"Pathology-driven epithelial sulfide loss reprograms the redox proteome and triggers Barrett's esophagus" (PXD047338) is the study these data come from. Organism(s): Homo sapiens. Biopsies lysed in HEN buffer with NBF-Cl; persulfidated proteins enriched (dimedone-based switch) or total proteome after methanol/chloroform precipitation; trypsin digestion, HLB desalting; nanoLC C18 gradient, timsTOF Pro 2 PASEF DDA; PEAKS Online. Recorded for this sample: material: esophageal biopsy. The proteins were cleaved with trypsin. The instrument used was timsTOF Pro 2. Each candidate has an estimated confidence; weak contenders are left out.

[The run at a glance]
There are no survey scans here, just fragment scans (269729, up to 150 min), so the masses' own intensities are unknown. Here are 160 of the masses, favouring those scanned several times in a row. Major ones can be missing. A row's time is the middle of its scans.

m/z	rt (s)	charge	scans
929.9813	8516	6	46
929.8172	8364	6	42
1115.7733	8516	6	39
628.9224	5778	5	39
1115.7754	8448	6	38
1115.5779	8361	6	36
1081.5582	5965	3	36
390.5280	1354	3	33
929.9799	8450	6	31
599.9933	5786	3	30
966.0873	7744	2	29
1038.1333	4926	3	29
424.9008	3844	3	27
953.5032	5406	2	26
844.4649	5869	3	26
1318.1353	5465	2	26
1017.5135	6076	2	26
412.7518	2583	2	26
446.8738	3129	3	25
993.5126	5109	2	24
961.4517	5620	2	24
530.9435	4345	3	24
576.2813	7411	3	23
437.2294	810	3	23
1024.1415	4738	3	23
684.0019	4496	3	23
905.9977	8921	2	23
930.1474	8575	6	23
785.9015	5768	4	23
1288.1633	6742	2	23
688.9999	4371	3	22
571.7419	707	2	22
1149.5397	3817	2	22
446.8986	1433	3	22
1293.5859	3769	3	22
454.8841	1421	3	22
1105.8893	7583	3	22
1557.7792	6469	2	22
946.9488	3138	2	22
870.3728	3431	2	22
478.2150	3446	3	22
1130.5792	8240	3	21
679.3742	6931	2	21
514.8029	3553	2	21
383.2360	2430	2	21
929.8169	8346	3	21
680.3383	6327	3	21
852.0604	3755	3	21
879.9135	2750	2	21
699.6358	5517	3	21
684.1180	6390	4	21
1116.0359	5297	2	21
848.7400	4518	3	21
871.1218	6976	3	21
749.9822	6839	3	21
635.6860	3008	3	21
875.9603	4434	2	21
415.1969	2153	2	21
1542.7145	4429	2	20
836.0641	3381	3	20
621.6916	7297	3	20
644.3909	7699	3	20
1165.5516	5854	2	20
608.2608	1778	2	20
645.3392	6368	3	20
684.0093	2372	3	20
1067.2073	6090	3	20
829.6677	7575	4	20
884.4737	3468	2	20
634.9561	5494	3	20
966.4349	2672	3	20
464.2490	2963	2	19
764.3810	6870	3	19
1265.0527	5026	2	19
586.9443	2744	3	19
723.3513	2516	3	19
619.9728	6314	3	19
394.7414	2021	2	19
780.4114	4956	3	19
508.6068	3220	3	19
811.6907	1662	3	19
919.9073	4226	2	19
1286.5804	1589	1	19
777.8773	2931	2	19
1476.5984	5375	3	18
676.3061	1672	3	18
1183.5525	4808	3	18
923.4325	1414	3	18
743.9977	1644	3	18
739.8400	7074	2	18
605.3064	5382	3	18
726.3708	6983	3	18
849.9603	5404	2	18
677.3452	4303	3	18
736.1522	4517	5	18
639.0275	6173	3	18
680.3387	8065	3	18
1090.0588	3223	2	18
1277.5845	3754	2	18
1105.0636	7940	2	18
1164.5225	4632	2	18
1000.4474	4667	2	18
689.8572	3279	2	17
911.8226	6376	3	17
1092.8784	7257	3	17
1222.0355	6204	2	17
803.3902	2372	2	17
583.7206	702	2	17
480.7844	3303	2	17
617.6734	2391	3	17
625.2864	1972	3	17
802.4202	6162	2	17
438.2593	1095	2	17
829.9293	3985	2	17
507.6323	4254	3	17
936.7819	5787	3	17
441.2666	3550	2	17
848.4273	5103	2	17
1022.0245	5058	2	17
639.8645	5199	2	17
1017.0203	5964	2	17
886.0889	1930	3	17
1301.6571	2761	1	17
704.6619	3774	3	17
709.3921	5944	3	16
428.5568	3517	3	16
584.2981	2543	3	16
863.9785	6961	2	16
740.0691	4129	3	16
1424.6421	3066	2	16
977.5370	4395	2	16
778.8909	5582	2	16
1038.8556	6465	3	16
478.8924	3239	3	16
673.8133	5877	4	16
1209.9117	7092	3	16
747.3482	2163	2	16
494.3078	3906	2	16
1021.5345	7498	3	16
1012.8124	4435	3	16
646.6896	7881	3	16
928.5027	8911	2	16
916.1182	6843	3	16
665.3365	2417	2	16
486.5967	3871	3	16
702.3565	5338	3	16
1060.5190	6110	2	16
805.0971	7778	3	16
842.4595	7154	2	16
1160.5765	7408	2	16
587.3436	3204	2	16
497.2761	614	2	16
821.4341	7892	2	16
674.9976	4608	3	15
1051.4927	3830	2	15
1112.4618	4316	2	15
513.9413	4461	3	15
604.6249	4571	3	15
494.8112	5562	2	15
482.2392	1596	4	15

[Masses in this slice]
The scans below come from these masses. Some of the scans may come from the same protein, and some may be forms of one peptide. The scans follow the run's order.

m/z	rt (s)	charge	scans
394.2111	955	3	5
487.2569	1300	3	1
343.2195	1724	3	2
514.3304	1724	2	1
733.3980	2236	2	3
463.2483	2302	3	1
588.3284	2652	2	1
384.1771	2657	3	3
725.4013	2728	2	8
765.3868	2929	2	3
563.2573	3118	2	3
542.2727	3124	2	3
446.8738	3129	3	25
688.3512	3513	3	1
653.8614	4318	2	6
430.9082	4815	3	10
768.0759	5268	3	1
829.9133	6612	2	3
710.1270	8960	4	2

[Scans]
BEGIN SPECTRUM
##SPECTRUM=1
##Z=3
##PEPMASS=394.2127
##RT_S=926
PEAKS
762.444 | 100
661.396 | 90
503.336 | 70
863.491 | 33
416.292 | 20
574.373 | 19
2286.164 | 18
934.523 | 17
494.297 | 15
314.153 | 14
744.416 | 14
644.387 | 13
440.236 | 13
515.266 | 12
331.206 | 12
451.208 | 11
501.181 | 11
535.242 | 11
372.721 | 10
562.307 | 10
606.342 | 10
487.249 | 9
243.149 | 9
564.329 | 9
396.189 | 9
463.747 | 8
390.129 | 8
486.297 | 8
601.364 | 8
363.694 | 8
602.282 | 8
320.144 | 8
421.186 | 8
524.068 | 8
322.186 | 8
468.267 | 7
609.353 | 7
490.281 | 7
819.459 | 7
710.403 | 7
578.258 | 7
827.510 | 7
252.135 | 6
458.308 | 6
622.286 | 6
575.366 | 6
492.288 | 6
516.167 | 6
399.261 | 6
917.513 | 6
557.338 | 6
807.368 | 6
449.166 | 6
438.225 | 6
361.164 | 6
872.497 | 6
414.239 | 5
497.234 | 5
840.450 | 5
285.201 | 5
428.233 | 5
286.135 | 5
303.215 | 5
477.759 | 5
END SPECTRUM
Matches:
- VM[Oxidation]ATTSASLKR: secure, 99%
Protein: CAP-Gly domain-containing linker protein 1 (CLIP1, P30622)
Marked peaks:
* 762.444 = y7
* 661.396 = y6
* 503.336 = y4
* 863.491 = y8
* 416.292 = y3
* 574.373 = y5
* 934.523 = y9
* 331.206 = y6^2+
* 372.721 = y7-18^2+
* 486.297 = y4-17
* 917.513 = y9-17
* 557.338 = y5-17
* 285.201 = y2-18
* 303.215 = y2

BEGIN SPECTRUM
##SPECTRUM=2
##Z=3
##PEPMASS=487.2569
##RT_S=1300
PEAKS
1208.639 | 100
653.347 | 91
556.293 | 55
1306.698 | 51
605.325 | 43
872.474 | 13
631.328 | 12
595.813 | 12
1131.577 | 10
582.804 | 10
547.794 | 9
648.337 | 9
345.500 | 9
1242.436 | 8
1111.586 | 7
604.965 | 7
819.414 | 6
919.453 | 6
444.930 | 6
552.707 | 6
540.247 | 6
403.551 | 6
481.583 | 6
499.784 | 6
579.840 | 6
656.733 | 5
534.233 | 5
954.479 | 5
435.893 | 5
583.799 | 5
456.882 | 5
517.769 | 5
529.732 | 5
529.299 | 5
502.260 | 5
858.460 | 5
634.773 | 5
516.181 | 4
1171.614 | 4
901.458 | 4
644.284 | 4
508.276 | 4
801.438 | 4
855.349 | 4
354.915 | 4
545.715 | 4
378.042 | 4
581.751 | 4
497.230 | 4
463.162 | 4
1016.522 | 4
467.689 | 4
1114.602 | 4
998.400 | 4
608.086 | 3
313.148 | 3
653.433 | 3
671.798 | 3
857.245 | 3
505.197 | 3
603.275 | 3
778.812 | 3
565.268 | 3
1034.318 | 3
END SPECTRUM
Matches:
- GPPPPPTASEPTRR: uncertain, 60%
Protein: Transcription elongation regulator 1 (TCERG1, O14776), if the peptide is right
Marked peaks:
* 1208.639 = y11
* 653.347 = y12^2+
* 556.293 = y10^2+
* 595.813 = y11-18^2+
* 547.794 = y10-17^2+
* 1111.586 = y10
* 403.551 = y11^3+
* 481.583 = p-17^3+

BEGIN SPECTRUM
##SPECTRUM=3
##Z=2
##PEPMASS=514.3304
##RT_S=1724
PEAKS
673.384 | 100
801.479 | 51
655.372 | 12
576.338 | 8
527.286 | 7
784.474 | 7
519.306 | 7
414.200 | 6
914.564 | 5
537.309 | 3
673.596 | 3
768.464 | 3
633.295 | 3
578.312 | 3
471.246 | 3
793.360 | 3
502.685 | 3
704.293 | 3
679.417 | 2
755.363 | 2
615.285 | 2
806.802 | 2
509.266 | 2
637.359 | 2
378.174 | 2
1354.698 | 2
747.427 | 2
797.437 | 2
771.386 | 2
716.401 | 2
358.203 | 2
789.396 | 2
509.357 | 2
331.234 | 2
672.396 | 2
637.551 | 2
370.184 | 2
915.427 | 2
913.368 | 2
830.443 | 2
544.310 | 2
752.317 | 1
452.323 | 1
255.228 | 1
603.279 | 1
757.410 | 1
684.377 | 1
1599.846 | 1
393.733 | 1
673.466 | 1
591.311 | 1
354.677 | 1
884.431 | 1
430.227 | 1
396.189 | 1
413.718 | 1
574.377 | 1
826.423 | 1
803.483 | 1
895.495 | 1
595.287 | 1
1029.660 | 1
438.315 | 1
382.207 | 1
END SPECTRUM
Matches:
- ILKPGSTALK: secure, 99%
Protein: CAP-Gly domain-containing linker protein 1 (CLIP1, P30622)
Marked peaks:
* 673.384 = y7
* 801.479 = y8
* 655.372 = y7-18
* 576.338 = y6
* 519.306 = y5
* 414.200 = internal PGSTA
* 914.564 = y9
* 768.464 = b8
* 679.417 = b7-18
* 331.234 = y3
* 452.323 = b4

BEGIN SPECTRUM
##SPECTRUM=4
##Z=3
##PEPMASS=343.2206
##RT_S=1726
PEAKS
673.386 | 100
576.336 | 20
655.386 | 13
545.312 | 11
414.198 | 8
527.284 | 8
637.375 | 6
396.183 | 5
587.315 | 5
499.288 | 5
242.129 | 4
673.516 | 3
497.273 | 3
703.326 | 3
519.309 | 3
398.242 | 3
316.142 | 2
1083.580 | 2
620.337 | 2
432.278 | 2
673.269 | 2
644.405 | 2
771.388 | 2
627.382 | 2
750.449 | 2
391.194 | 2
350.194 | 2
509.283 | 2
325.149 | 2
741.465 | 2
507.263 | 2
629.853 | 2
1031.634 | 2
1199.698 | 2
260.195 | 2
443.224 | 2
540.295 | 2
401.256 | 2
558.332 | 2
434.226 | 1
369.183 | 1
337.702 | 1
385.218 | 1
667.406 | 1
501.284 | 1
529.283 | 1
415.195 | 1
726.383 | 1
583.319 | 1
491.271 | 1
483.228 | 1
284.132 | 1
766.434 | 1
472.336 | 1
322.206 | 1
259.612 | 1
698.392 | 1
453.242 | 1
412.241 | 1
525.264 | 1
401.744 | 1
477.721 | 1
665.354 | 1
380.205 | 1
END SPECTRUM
Same neutral mass as scan 3, at another charge and at about the same time. Shared peaks include scan 3's y5, y6 and y7.
Matches:
- ILKPGSTALK: secure, 99%
Protein: CAP-Gly domain-containing linker protein 1 (CLIP1, P30622)
Marked peaks:
* 673.386 = y7
* 576.336 = y6
* 414.198 = internal PGSTA
* 519.309 = y5
* 432.278 = y4
* 750.449 = b8-18
* 260.195 = y2

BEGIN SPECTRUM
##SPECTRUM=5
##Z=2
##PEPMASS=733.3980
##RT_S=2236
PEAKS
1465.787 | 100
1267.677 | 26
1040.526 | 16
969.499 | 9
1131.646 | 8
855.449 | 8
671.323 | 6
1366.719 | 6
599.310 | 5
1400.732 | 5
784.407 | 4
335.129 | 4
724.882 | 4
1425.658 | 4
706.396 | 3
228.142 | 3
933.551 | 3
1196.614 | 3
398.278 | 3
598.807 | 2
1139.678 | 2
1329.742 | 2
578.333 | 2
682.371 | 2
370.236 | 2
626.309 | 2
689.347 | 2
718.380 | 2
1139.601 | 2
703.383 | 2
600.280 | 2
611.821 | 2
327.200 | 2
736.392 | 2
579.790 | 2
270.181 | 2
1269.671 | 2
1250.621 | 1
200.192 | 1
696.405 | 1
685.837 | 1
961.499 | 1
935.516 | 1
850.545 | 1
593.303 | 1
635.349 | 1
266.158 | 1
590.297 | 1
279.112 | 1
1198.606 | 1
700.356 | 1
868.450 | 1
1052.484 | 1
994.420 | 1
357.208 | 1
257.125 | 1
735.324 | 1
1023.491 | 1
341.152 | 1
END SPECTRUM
Matches:
- VVAGVANALAHKYH[Oxidation]: favoured, 70%
Protein: Hemoglobin subunit beta (HBB, P68871) (or a close relative), if the peptide is right
Marked peaks:
* 1465.787 = p
* 1267.677 = y12
* 1040.526 = y9
* 969.499 = y8
* 1131.646 = b12
* 855.449 = y7
* 671.323 = y5
* 1366.719 = y13
* 784.407 = y6
* 335.129 = y2
* 724.882 = p-17^2+
* 1196.614 = y11
* 598.807 = y11^2+
* 1139.601 = y10
* 600.280 = y4
* 327.200 = b4
* 270.181 = b3
* 1250.621 = y12-17
* 590.297 = y11-17^2+
* 257.125 = internal ANA
* 1023.491 = y9-17

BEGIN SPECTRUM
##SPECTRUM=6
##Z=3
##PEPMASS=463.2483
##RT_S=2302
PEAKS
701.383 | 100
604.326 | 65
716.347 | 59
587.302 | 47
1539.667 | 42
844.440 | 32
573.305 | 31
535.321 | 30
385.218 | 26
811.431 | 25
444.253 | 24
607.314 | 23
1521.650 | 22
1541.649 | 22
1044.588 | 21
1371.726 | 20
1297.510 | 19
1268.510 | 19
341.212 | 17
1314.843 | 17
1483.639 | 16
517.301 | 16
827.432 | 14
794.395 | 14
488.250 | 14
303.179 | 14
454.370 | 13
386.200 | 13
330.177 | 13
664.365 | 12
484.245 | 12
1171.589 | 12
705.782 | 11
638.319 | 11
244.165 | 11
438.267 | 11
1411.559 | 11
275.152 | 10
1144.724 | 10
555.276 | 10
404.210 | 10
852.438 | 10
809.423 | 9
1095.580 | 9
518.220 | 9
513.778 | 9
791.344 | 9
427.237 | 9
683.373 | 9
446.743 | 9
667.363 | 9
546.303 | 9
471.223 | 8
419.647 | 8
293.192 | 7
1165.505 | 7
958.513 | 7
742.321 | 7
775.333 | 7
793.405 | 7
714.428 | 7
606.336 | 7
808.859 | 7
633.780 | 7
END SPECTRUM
Matches:
- EITSLKEHFGAR: secure, 99%
Protein: CAP-Gly domain-containing linker protein 1 (CLIP1, P30622)
Marked peaks:
* 716.347 = y6
* 587.302 = y5
* 844.440 = y7
* 573.305 = y10^2+
* 607.314 = b11^2+
* 303.179 = y3
* 513.778 = y9-18^2+
Probable co-eluting peptide: IFEPPPPK (2+, m/z 462.76): y2 244.165, y4 438.267, y5 535.321, y6 664.365, y7 811.431

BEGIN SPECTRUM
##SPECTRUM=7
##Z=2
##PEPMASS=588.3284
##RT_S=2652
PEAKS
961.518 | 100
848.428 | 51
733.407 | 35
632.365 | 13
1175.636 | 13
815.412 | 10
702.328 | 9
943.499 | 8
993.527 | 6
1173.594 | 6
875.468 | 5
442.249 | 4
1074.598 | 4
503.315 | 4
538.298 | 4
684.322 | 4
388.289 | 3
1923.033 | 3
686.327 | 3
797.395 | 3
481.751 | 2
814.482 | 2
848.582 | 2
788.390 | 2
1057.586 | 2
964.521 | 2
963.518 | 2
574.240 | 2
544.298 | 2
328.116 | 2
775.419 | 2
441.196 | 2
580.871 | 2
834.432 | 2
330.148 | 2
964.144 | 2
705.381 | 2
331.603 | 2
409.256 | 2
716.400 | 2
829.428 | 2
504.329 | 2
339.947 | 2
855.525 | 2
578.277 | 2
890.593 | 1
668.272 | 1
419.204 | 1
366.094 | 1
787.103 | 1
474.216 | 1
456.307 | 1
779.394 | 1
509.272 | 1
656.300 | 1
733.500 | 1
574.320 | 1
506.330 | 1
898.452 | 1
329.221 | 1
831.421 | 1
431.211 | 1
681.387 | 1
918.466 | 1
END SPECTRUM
Matches:
- TLLDTEDKLK: secure, 99%
Protein: CAP-Gly domain-containing linker protein 1 (CLIP1, P30622)
Marked peaks:
* 961.518 = y8
* 848.428 = y7
* 733.407 = y6
* 632.365 = y5
* 943.499 = y8-18
* 1074.598 = y9
* 503.315 = y4
* 388.289 = y3
* 1057.586 = y9-17
* 544.298 = b5
* 474.216 = internal TEDK
* 898.452 = b8-18
* 831.421 = y7-17

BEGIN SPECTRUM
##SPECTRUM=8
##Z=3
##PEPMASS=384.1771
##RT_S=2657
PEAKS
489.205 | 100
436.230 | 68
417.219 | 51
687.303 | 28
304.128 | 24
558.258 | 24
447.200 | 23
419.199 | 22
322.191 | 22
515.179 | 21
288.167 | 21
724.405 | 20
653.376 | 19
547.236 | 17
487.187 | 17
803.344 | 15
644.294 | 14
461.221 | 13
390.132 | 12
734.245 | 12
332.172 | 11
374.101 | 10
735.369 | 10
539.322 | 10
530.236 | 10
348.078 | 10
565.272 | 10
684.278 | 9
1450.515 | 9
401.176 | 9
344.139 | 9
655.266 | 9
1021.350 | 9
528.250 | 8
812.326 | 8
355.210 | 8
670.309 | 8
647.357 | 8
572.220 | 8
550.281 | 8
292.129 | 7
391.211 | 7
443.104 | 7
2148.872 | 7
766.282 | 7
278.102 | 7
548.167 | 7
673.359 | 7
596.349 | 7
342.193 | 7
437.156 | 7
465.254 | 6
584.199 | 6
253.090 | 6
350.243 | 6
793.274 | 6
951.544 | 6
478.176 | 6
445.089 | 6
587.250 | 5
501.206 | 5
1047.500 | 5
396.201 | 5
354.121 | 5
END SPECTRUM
Matches:
- LHVDPENFR, carrying an aluminium ion in place of three protons (+23.958 Da) at an undetermined site: probable, 90%
Protein: Hemoglobin subunit beta (HBB, P68871) (or a close relative)
Marked peaks:
* 489.205 = b4
* 436.230 = y3
* 419.199 = y3-17
* 322.191 = y2
* 565.272 = y4
* 812.326 = b7-17

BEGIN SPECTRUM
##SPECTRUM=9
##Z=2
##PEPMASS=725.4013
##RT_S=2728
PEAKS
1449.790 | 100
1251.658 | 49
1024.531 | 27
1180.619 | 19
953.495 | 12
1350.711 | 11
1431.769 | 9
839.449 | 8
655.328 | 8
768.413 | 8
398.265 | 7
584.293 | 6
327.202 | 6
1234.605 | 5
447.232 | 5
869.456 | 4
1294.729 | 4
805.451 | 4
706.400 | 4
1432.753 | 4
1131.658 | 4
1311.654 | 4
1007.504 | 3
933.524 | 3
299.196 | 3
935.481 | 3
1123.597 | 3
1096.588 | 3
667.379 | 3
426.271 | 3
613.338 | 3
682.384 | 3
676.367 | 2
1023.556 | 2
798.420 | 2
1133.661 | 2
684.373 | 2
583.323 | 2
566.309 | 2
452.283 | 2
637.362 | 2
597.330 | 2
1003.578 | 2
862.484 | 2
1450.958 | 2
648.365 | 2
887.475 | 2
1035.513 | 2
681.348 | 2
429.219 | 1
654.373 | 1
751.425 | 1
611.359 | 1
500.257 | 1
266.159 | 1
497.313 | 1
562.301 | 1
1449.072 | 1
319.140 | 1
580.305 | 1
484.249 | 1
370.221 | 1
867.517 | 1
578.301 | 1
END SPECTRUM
Matches:
- VVAGVANALAHKYH: secure, 99%
Protein: Hemoglobin subunit beta (HBB, P68871) (or a close relative)
Marked peaks:
* 1449.790 = p
* 1251.658 = y12
* 1024.531 = y9
* 1180.619 = y11
* 953.495 = y8
* 1350.711 = y13
* 839.449 = y7
* 655.328 = y5
* 768.413 = y6
* 584.293 = y4
* 327.202 = b4
* 447.232 = y3
* 1294.729 = b13
* 1131.658 = b12
* 1007.504 = y9-17
* 1123.597 = y10
* 426.271 = b5
* 682.384 = b8
* 1003.578 = b11
* 500.257 = internal AHKY
* 266.159 = internal HK
* 497.313 = b6
* 562.301 = y10^2+
* 319.140 = y2

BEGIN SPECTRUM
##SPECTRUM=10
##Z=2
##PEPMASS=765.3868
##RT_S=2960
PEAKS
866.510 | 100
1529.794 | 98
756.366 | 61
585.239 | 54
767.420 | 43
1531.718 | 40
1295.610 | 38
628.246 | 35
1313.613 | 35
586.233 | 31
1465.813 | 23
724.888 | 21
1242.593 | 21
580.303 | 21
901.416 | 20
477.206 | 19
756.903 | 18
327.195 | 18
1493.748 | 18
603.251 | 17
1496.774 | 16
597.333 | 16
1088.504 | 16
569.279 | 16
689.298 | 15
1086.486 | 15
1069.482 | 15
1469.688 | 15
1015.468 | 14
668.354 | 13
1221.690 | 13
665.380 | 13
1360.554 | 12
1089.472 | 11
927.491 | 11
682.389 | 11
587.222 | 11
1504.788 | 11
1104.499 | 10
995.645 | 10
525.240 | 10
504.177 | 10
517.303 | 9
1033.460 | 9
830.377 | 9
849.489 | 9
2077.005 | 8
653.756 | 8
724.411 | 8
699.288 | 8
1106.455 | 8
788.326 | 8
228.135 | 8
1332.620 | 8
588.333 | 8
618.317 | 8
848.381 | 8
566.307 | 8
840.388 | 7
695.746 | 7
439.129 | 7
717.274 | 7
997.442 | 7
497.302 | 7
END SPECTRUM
Matches:
- VVAGVANALAHKY[Phospho]H: outside chance, 30%
Protein: Hemoglobin subunit beta (HBB, P68871) (or a close relative), if the peptide is right
Marked peaks:
* 866.510 = b10
* 682.389 = b8
* 1104.499 = y9
* 1033.460 = y8
* 849.489 = b10-17
* 848.381 = y6

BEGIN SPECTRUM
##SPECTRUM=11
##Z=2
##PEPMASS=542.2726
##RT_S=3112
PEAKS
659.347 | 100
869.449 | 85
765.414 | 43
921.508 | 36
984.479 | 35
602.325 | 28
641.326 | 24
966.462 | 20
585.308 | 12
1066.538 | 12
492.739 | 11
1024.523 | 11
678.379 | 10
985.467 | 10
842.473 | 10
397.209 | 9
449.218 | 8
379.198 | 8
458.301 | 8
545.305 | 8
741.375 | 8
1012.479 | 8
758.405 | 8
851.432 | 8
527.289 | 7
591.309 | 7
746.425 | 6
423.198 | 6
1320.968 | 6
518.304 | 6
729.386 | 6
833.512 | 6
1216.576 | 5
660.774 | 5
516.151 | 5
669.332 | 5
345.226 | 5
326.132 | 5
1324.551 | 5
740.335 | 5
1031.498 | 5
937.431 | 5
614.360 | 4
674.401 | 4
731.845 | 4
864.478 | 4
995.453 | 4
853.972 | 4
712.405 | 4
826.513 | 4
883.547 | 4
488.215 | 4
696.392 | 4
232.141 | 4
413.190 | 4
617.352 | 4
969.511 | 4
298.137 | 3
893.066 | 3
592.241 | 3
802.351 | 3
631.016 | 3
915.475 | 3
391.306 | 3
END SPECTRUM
Matches:
- VDE[Dehydrated]VGGEALGR: probable, 90%
Protein: Hemoglobin subunit beta (HBB, P68871) (or a close relative)
Marked peaks:
* 659.347 = y7
* 869.449 = y9
* 984.479 = y10
* 602.325 = y6
* 641.326 = y7-18
* 966.462 = y10-18
* 585.308 = y6-17
* 492.739 = y10^2+
* 545.305 = y5
* 758.405 = y8
* 851.432 = y9-18
* 527.289 = y5-18
* 345.226 = y3
* 326.132 = b3
* 232.141 = y2
* 298.137 = a3

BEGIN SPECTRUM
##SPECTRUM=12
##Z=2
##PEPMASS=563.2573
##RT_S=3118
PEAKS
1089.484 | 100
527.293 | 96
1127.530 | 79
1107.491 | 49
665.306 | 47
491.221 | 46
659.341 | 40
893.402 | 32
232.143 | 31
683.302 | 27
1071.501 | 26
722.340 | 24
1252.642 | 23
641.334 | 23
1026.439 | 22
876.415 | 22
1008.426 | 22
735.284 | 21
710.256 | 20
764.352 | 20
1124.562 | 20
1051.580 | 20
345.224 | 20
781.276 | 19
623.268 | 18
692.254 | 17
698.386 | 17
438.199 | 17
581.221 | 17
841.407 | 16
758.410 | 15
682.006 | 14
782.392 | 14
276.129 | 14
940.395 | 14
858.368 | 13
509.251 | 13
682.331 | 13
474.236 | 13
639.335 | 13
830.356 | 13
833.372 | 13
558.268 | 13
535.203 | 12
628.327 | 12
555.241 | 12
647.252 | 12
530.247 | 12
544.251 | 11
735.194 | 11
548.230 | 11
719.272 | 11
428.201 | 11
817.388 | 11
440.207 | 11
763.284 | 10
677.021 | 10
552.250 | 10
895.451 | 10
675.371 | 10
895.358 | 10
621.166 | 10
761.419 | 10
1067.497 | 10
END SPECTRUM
Compared with scan 11, this peptide measures about 41.97 Da heavier. Shared peaks include scan 11's y2, y3, y7 and y8. Shifted by that mass: scan 11's y10 to 1026.439.
Matches:
- VDEVGGEALGR plus an aluminium ion in place of three protons (+23.958 Da), site not determined: probable, 90%
Protein: Hemoglobin subunit beta (HBB, P68871) (or a close relative)
Marked peaks:
* 527.293 = y5-18
* 659.341 = y7
* 232.143 = y2
* 641.334 = y7-18
* 1026.439 = y10
* 1008.426 = y10-18
* 710.256 = b7
* 345.224 = y3
* 692.254 = b7-18
* 581.221 = b6
* 758.410 = y8
* 763.284 = b8-18

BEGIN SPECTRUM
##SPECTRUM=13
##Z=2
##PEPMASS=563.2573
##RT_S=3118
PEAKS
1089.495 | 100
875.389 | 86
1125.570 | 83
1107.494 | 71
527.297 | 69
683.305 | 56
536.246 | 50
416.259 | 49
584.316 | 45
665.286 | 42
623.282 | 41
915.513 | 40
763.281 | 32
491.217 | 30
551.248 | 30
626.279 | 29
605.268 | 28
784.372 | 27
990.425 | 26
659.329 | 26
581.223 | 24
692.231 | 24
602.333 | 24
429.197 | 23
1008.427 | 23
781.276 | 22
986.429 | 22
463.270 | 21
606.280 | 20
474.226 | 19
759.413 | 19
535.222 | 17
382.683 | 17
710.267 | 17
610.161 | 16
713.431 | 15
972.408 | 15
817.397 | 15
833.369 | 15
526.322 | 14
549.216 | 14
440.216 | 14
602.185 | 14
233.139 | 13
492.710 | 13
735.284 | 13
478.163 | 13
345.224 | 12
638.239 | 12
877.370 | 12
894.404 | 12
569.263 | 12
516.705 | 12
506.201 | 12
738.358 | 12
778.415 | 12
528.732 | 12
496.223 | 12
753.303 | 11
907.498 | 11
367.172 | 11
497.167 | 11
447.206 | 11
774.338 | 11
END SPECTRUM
Matches:
- VDEVGGEALGR + an aluminium ion in place of three protons (+23.958 Da) (site open): probable, 90%
Protein: Hemoglobin subunit beta (HBB, P68871) (or a close relative)
Marked peaks:
* 683.305 = y7
* 416.259 = y4
* 665.286 = y7-18
* 763.281 = b8-18
* 551.248 = y5-18
* 626.279 = y6
* 1008.427 = y10-18
* 382.683 = y8-18^2+
* 710.267 = b7
* 345.224 = y3
* 894.404 = y9-17
* 569.263 = y5
* 447.206 = y9-18^2+

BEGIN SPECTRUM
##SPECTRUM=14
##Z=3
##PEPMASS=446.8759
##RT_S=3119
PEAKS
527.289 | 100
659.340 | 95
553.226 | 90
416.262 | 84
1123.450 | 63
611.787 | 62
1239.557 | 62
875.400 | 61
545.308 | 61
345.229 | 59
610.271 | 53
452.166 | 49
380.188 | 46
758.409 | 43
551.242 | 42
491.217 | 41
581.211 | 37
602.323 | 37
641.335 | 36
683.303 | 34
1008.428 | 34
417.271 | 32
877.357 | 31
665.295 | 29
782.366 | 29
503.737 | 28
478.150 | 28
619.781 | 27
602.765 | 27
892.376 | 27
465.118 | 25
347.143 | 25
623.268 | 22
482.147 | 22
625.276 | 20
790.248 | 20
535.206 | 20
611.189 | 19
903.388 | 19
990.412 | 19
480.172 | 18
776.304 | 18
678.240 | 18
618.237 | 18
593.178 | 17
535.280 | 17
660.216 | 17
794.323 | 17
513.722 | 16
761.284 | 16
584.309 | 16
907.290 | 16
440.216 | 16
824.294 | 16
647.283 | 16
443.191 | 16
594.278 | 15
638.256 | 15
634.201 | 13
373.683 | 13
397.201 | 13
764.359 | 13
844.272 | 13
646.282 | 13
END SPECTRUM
Against scan 12, this peptide measures about 213.11 Da heavier. Shared peaks include that scan's y3, y7 and y8. Moved by the same mass: that scan's b6 to 794.323 (b8 here), y10 to 1239.557 (y12 here).
Matches:
- VNVDEVGGEALGR with an aluminium ion in place of three protons (+23.958 Da) (unlocalised): probable, 90%
Protein: Hemoglobin subunit beta (HBB, P68871) (or a close relative)
Marked peaks:
* 527.289 = y5-18
* 659.340 = y7
* 416.262 = y4
* 1239.557 = y12
* 545.308 = y5
* 345.229 = y3
* 452.166 = b4
* 758.409 = y8
* 581.211 = b5
* 602.323 = y6
* 641.335 = y7-18
* 1008.428 = y10-18
* 482.147 = internal NVD[Cation:Al]E
* 776.304 = b8-18
* 794.323 = b8
* 513.722 = y10^2+
* 584.309 = y6-18

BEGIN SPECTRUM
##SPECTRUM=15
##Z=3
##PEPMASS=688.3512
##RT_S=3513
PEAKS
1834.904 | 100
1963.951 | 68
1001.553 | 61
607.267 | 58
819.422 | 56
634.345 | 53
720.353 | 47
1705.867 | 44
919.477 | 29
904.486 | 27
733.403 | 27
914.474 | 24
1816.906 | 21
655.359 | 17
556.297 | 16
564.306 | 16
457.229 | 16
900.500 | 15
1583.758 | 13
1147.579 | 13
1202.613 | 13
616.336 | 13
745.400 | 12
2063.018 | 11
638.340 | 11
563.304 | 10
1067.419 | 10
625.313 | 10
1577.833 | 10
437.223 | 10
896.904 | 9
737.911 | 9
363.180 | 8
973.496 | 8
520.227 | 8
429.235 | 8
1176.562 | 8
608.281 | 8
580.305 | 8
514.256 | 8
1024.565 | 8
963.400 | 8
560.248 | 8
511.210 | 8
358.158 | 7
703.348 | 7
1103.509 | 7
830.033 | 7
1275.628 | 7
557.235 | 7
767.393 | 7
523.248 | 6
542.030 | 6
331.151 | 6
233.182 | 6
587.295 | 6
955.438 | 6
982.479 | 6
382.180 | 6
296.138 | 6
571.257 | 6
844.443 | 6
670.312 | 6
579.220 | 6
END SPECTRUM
Matches:
- VEEESITKGDLEVATVSEK: secure, 99%
Protein: a variant or close relative of CAP-Gly domain-containing linker protein 1 (CLIP1, P30622)
Marked peaks:
* 1834.904 = y17
* 1963.951 = y18
* 634.345 = y6
* 1705.867 = y16
* 733.403 = y7
* 1816.906 = y17-18
* 1583.758 = b15-18
* 1147.579 = y11
* 616.336 = y6-18
* 745.400 = y14^2+
* 2063.018 = p
* 638.340 = y12^2+
* 563.304 = y5
* 363.180 = y3
* 973.496 = b9
* 358.158 = b3
* 982.479 = y18^2+
* 844.443 = y8-18
Probable co-eluting peptide: VDEIVVLSGDNSK (2+, m/z 687.86): b4 457.229, b5 556.297, y6 607.267, b6 655.359, y12 1275.628

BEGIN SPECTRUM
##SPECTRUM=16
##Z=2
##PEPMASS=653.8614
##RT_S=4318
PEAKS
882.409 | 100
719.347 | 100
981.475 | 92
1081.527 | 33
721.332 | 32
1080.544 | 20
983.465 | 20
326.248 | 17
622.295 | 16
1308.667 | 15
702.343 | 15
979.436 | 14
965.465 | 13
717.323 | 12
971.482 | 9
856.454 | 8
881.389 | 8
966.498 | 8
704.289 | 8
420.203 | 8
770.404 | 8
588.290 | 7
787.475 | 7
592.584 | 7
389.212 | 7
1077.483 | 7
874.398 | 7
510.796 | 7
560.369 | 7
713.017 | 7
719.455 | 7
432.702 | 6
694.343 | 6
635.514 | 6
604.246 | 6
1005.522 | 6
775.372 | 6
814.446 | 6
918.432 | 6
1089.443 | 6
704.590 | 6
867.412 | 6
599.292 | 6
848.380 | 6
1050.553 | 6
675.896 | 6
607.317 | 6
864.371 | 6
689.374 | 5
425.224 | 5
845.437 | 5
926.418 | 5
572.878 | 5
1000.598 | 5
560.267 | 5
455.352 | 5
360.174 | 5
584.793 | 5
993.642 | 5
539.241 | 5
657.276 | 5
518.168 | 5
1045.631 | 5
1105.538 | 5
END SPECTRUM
Matches:
- LLVVYPW[Dioxidation]TQR: probable, 85%
Protein: Hemoglobin subunit beta (HBB, P68871) (or a close relative)
Marked peaks:
* 882.409 = y6
* 719.347 = y5
* 981.475 = y7
* 1080.544 = y8
* 326.248 = b3
* 622.295 = y4
* 432.702 = y6-18^2+
* 360.174 = y5^2+

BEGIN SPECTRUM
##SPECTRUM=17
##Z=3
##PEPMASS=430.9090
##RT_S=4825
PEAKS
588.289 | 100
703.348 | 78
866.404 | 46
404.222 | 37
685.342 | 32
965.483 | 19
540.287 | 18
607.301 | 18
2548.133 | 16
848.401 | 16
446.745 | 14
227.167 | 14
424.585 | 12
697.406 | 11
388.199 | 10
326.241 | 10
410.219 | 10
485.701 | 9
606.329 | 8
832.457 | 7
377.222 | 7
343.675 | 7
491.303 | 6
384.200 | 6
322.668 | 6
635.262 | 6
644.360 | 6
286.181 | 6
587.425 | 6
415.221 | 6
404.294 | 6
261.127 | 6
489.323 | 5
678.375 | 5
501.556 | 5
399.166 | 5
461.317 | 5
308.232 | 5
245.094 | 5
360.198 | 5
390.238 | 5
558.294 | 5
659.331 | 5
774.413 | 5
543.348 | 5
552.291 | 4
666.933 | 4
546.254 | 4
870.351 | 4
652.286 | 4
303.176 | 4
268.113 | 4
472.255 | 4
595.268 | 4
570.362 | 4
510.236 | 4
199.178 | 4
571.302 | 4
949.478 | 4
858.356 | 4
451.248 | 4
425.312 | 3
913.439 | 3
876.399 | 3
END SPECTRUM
Relative to scan 16, the neutral mass is about 16.00 Da lighter. The peaks in common include scan 16's b3. Moved by the same mass: scan 16's y5 to 703.348, y6 to 866.404, y7 to 965.483.
Matches:
- LLVVYPW[Oxidation]TQR: favoured, 65%
- LLVVYP[Oxidation]WTQR: outside chance, 10%
The fragments leave the site open.
Protein: Hemoglobin subunit beta (HBB, P68871) (or a close relative), if the peptide is right
Marked peaks (top candidate):
* 588.289 = y4-18
* 703.348 = y5
* 866.404 = y6
* 404.222 = y3
* 685.342 = y5-18
* 965.483 = y7
* 848.401 = y6-18
* 326.241 = b3
* 308.232 = b3-18
* 303.176 = y2
* 570.362 = b5-18
* 199.178 = a2
* 425.312 = b4

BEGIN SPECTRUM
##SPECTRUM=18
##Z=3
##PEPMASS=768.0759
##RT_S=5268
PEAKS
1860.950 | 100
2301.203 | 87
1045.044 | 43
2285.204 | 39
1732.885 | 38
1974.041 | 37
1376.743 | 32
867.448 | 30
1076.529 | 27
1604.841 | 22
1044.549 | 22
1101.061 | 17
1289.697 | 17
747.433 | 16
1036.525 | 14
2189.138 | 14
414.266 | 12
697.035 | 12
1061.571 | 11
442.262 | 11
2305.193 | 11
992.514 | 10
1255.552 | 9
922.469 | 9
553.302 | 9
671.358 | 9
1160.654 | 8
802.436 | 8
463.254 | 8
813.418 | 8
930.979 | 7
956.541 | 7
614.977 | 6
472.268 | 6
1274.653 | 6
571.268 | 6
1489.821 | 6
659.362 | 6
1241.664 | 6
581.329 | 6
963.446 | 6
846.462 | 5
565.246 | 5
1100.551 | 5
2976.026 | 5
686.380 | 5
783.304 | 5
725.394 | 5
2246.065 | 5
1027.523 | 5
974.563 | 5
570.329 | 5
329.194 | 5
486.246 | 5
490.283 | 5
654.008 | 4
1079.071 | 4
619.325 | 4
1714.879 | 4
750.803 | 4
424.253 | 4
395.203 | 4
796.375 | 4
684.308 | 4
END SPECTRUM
Matches:
- LTNLQENLSEVSQVKETLEK: secure, 99%
Protein: CAP-Gly domain-containing linker protein 1 (CLIP1, P30622)
Marked peaks:
* 1860.950 = y16
* 1045.044 = y18^2+ iso1
* 1732.885 = y15
* 1974.041 = y17
* 1376.743 = y12
* 1044.549 = y18^2+
* 1289.697 = y11
* 747.433 = y6
* 2189.138 = y19
* 1061.571 = y9
* 442.262 = b4
* 922.469 = y16-17^2+
* 553.302 = b5-17
* 1160.654 = y10
* 802.436 = y14^2+
* 813.418 = b7
* 930.979 = y16^2+
* 956.541 = y8-18
* 472.268 = y4-18
* 1489.821 = y13
* 974.563 = y8
* 570.329 = b5
* 490.283 = y4
* 619.325 = y5
* 1714.879 = y15-18
* 424.253 = b4-18
* 796.375 = b7-17

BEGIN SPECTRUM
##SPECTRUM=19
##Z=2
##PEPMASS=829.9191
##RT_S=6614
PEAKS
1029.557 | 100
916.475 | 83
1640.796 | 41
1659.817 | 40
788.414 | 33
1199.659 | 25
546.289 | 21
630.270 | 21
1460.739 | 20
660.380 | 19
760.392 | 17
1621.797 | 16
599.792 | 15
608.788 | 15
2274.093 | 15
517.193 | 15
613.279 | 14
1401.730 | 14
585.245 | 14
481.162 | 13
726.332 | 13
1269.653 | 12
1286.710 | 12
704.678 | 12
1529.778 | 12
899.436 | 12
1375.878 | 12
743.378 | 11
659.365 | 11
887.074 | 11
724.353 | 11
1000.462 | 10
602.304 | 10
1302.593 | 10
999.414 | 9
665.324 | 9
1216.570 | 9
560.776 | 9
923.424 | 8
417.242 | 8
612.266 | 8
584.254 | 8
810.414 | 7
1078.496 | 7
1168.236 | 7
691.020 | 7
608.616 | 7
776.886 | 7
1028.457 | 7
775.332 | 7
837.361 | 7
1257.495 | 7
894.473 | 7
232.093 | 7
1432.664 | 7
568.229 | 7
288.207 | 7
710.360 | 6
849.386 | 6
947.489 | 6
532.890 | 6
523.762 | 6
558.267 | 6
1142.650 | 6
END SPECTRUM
Matches:
- EENSGLLQELEELR: secure, 99%
Protein: CAP-Gly domain-containing linker protein 1 (CLIP1, P30622)
Marked peaks:
* 1029.557 = y8
* 916.475 = y7
* 788.414 = y6
* 1199.659 = y10
* 546.289 = y4
* 630.270 = b6
* 517.193 = b5
* 726.332 = b7-17
* 1269.653 = y11-17
* 1286.710 = y11
* 1529.778 = y13
* 899.436 = y7-17
* 659.365 = y5
* 1000.462 = b9
* 417.242 = y3
* 612.266 = b6-18
* 288.207 = y2
* 1142.650 = y9

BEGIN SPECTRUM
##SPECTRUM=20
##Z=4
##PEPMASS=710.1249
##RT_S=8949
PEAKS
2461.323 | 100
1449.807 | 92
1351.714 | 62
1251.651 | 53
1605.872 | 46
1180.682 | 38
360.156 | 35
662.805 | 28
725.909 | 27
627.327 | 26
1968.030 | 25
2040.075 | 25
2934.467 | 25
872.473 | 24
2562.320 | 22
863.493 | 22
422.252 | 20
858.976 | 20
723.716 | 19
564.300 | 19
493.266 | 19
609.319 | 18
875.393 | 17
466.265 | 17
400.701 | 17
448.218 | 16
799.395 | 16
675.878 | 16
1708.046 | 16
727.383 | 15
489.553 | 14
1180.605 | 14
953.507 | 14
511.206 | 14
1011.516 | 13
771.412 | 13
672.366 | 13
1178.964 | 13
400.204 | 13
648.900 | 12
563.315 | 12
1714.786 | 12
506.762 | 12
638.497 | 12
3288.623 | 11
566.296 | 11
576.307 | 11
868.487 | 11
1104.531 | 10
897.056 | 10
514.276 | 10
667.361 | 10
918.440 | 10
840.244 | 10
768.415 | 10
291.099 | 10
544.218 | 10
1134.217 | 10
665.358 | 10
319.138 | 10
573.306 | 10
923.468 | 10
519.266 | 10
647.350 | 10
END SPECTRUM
Matches:
- EFTPPVQAAYQK[Formyl]VVAGVANALAHKYH: uncertain, 40%
Protein: Hemoglobin subunit beta (HBB, P68871) (or a close relative), if the peptide is right
Marked peaks:
* 1449.807 = y14
* 1251.651 = y12
* 1605.872 = y15
* 360.156 = b3-18
* 1968.030 = y18
* 858.976 = y16-17^2+
* 448.218 = internal YQK[Formyl]
* 799.395 = b7
* 675.878 = y13^2+
* 1180.605 = y11
* 953.507 = y8
* 1011.516 = y19-17^2+
* 1104.531 = b10
* 667.361 = y13-17^2+
* 768.415 = y6
* 319.138 = y2
* 923.468 = b9-18

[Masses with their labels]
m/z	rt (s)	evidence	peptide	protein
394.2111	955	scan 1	VM[Oxidation]ATTSASLKR	CLIP1
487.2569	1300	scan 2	GPPPPPTASEPTRR (uncertain)	TCERG1, if the peptide is right
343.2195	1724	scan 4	ILKPGSTALK	CLIP1
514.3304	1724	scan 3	ILKPGSTALK	CLIP1
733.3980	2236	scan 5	VVAGVANALAHKYH[Oxidation] (uncertain)	HBB (or a close relative), if the peptide is right
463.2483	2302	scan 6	EITSLKEHFGAR	CLIP1
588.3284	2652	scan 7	TLLDTEDKLK	CLIP1
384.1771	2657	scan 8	LHVDPENFR plus an aluminium ion in place of three protons (+23.958 Da), site not determined	HBB (or a close relative)
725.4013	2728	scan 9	VVAGVANALAHKYH	HBB (or a close relative)
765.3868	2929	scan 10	VVAGVANALAHKY[Phospho]H (only a guess)	HBB (or a close relative), if the peptide is right
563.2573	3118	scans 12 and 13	VDEVGGEALGR and an aluminium ion in place of three protons (+23.958 Da), position not fixed by the fragments	HBB (or a close relative)
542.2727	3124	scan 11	VDE[Dehydrated]VGGEALGR	HBB (or a close relative)
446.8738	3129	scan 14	VNVDEVGGEALGR, carrying an aluminium ion in place of three protons (+23.958 Da) at an undetermined site	HBB (or a close relative)
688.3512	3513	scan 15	VEEESITKGDLEVATVSEK	a variant or close relative of CLIP1
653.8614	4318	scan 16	LLVVYPW[Dioxidation]TQR	HBB (or a close relative)
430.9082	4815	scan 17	LLVVYPW[Oxidation]TQR (uncertain)	HBB (or a close relative), if the peptide is right
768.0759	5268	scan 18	LTNLQENLSEVSQVKETLEK	CLIP1
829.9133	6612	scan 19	EENSGLLQELEELR	CLIP1
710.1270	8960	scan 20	EFTPPVQAAYQK[Formyl]VVAGVANALAHKYH (only a guess)	HBB (or a close relative), if the peptide is right

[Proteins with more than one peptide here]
- Scans 1, 3, 4, 6, 7, 15, 18 and 19: 7 peptides of CAP-Gly domain-containing linker protein 1 (CLIP1, P30622) or of its close relatives.
- Scans 8, 9, 11, 12, 13, 14 and 16: 5 peptides of Hemoglobin subunit beta (HBB, P68871). These scans cover residues 19-41, 97-105 and 134-147 of its 147 residues. 3 of the peptides could also come from a close relative. Scans 5, 10, 17 and 20 may belong here too.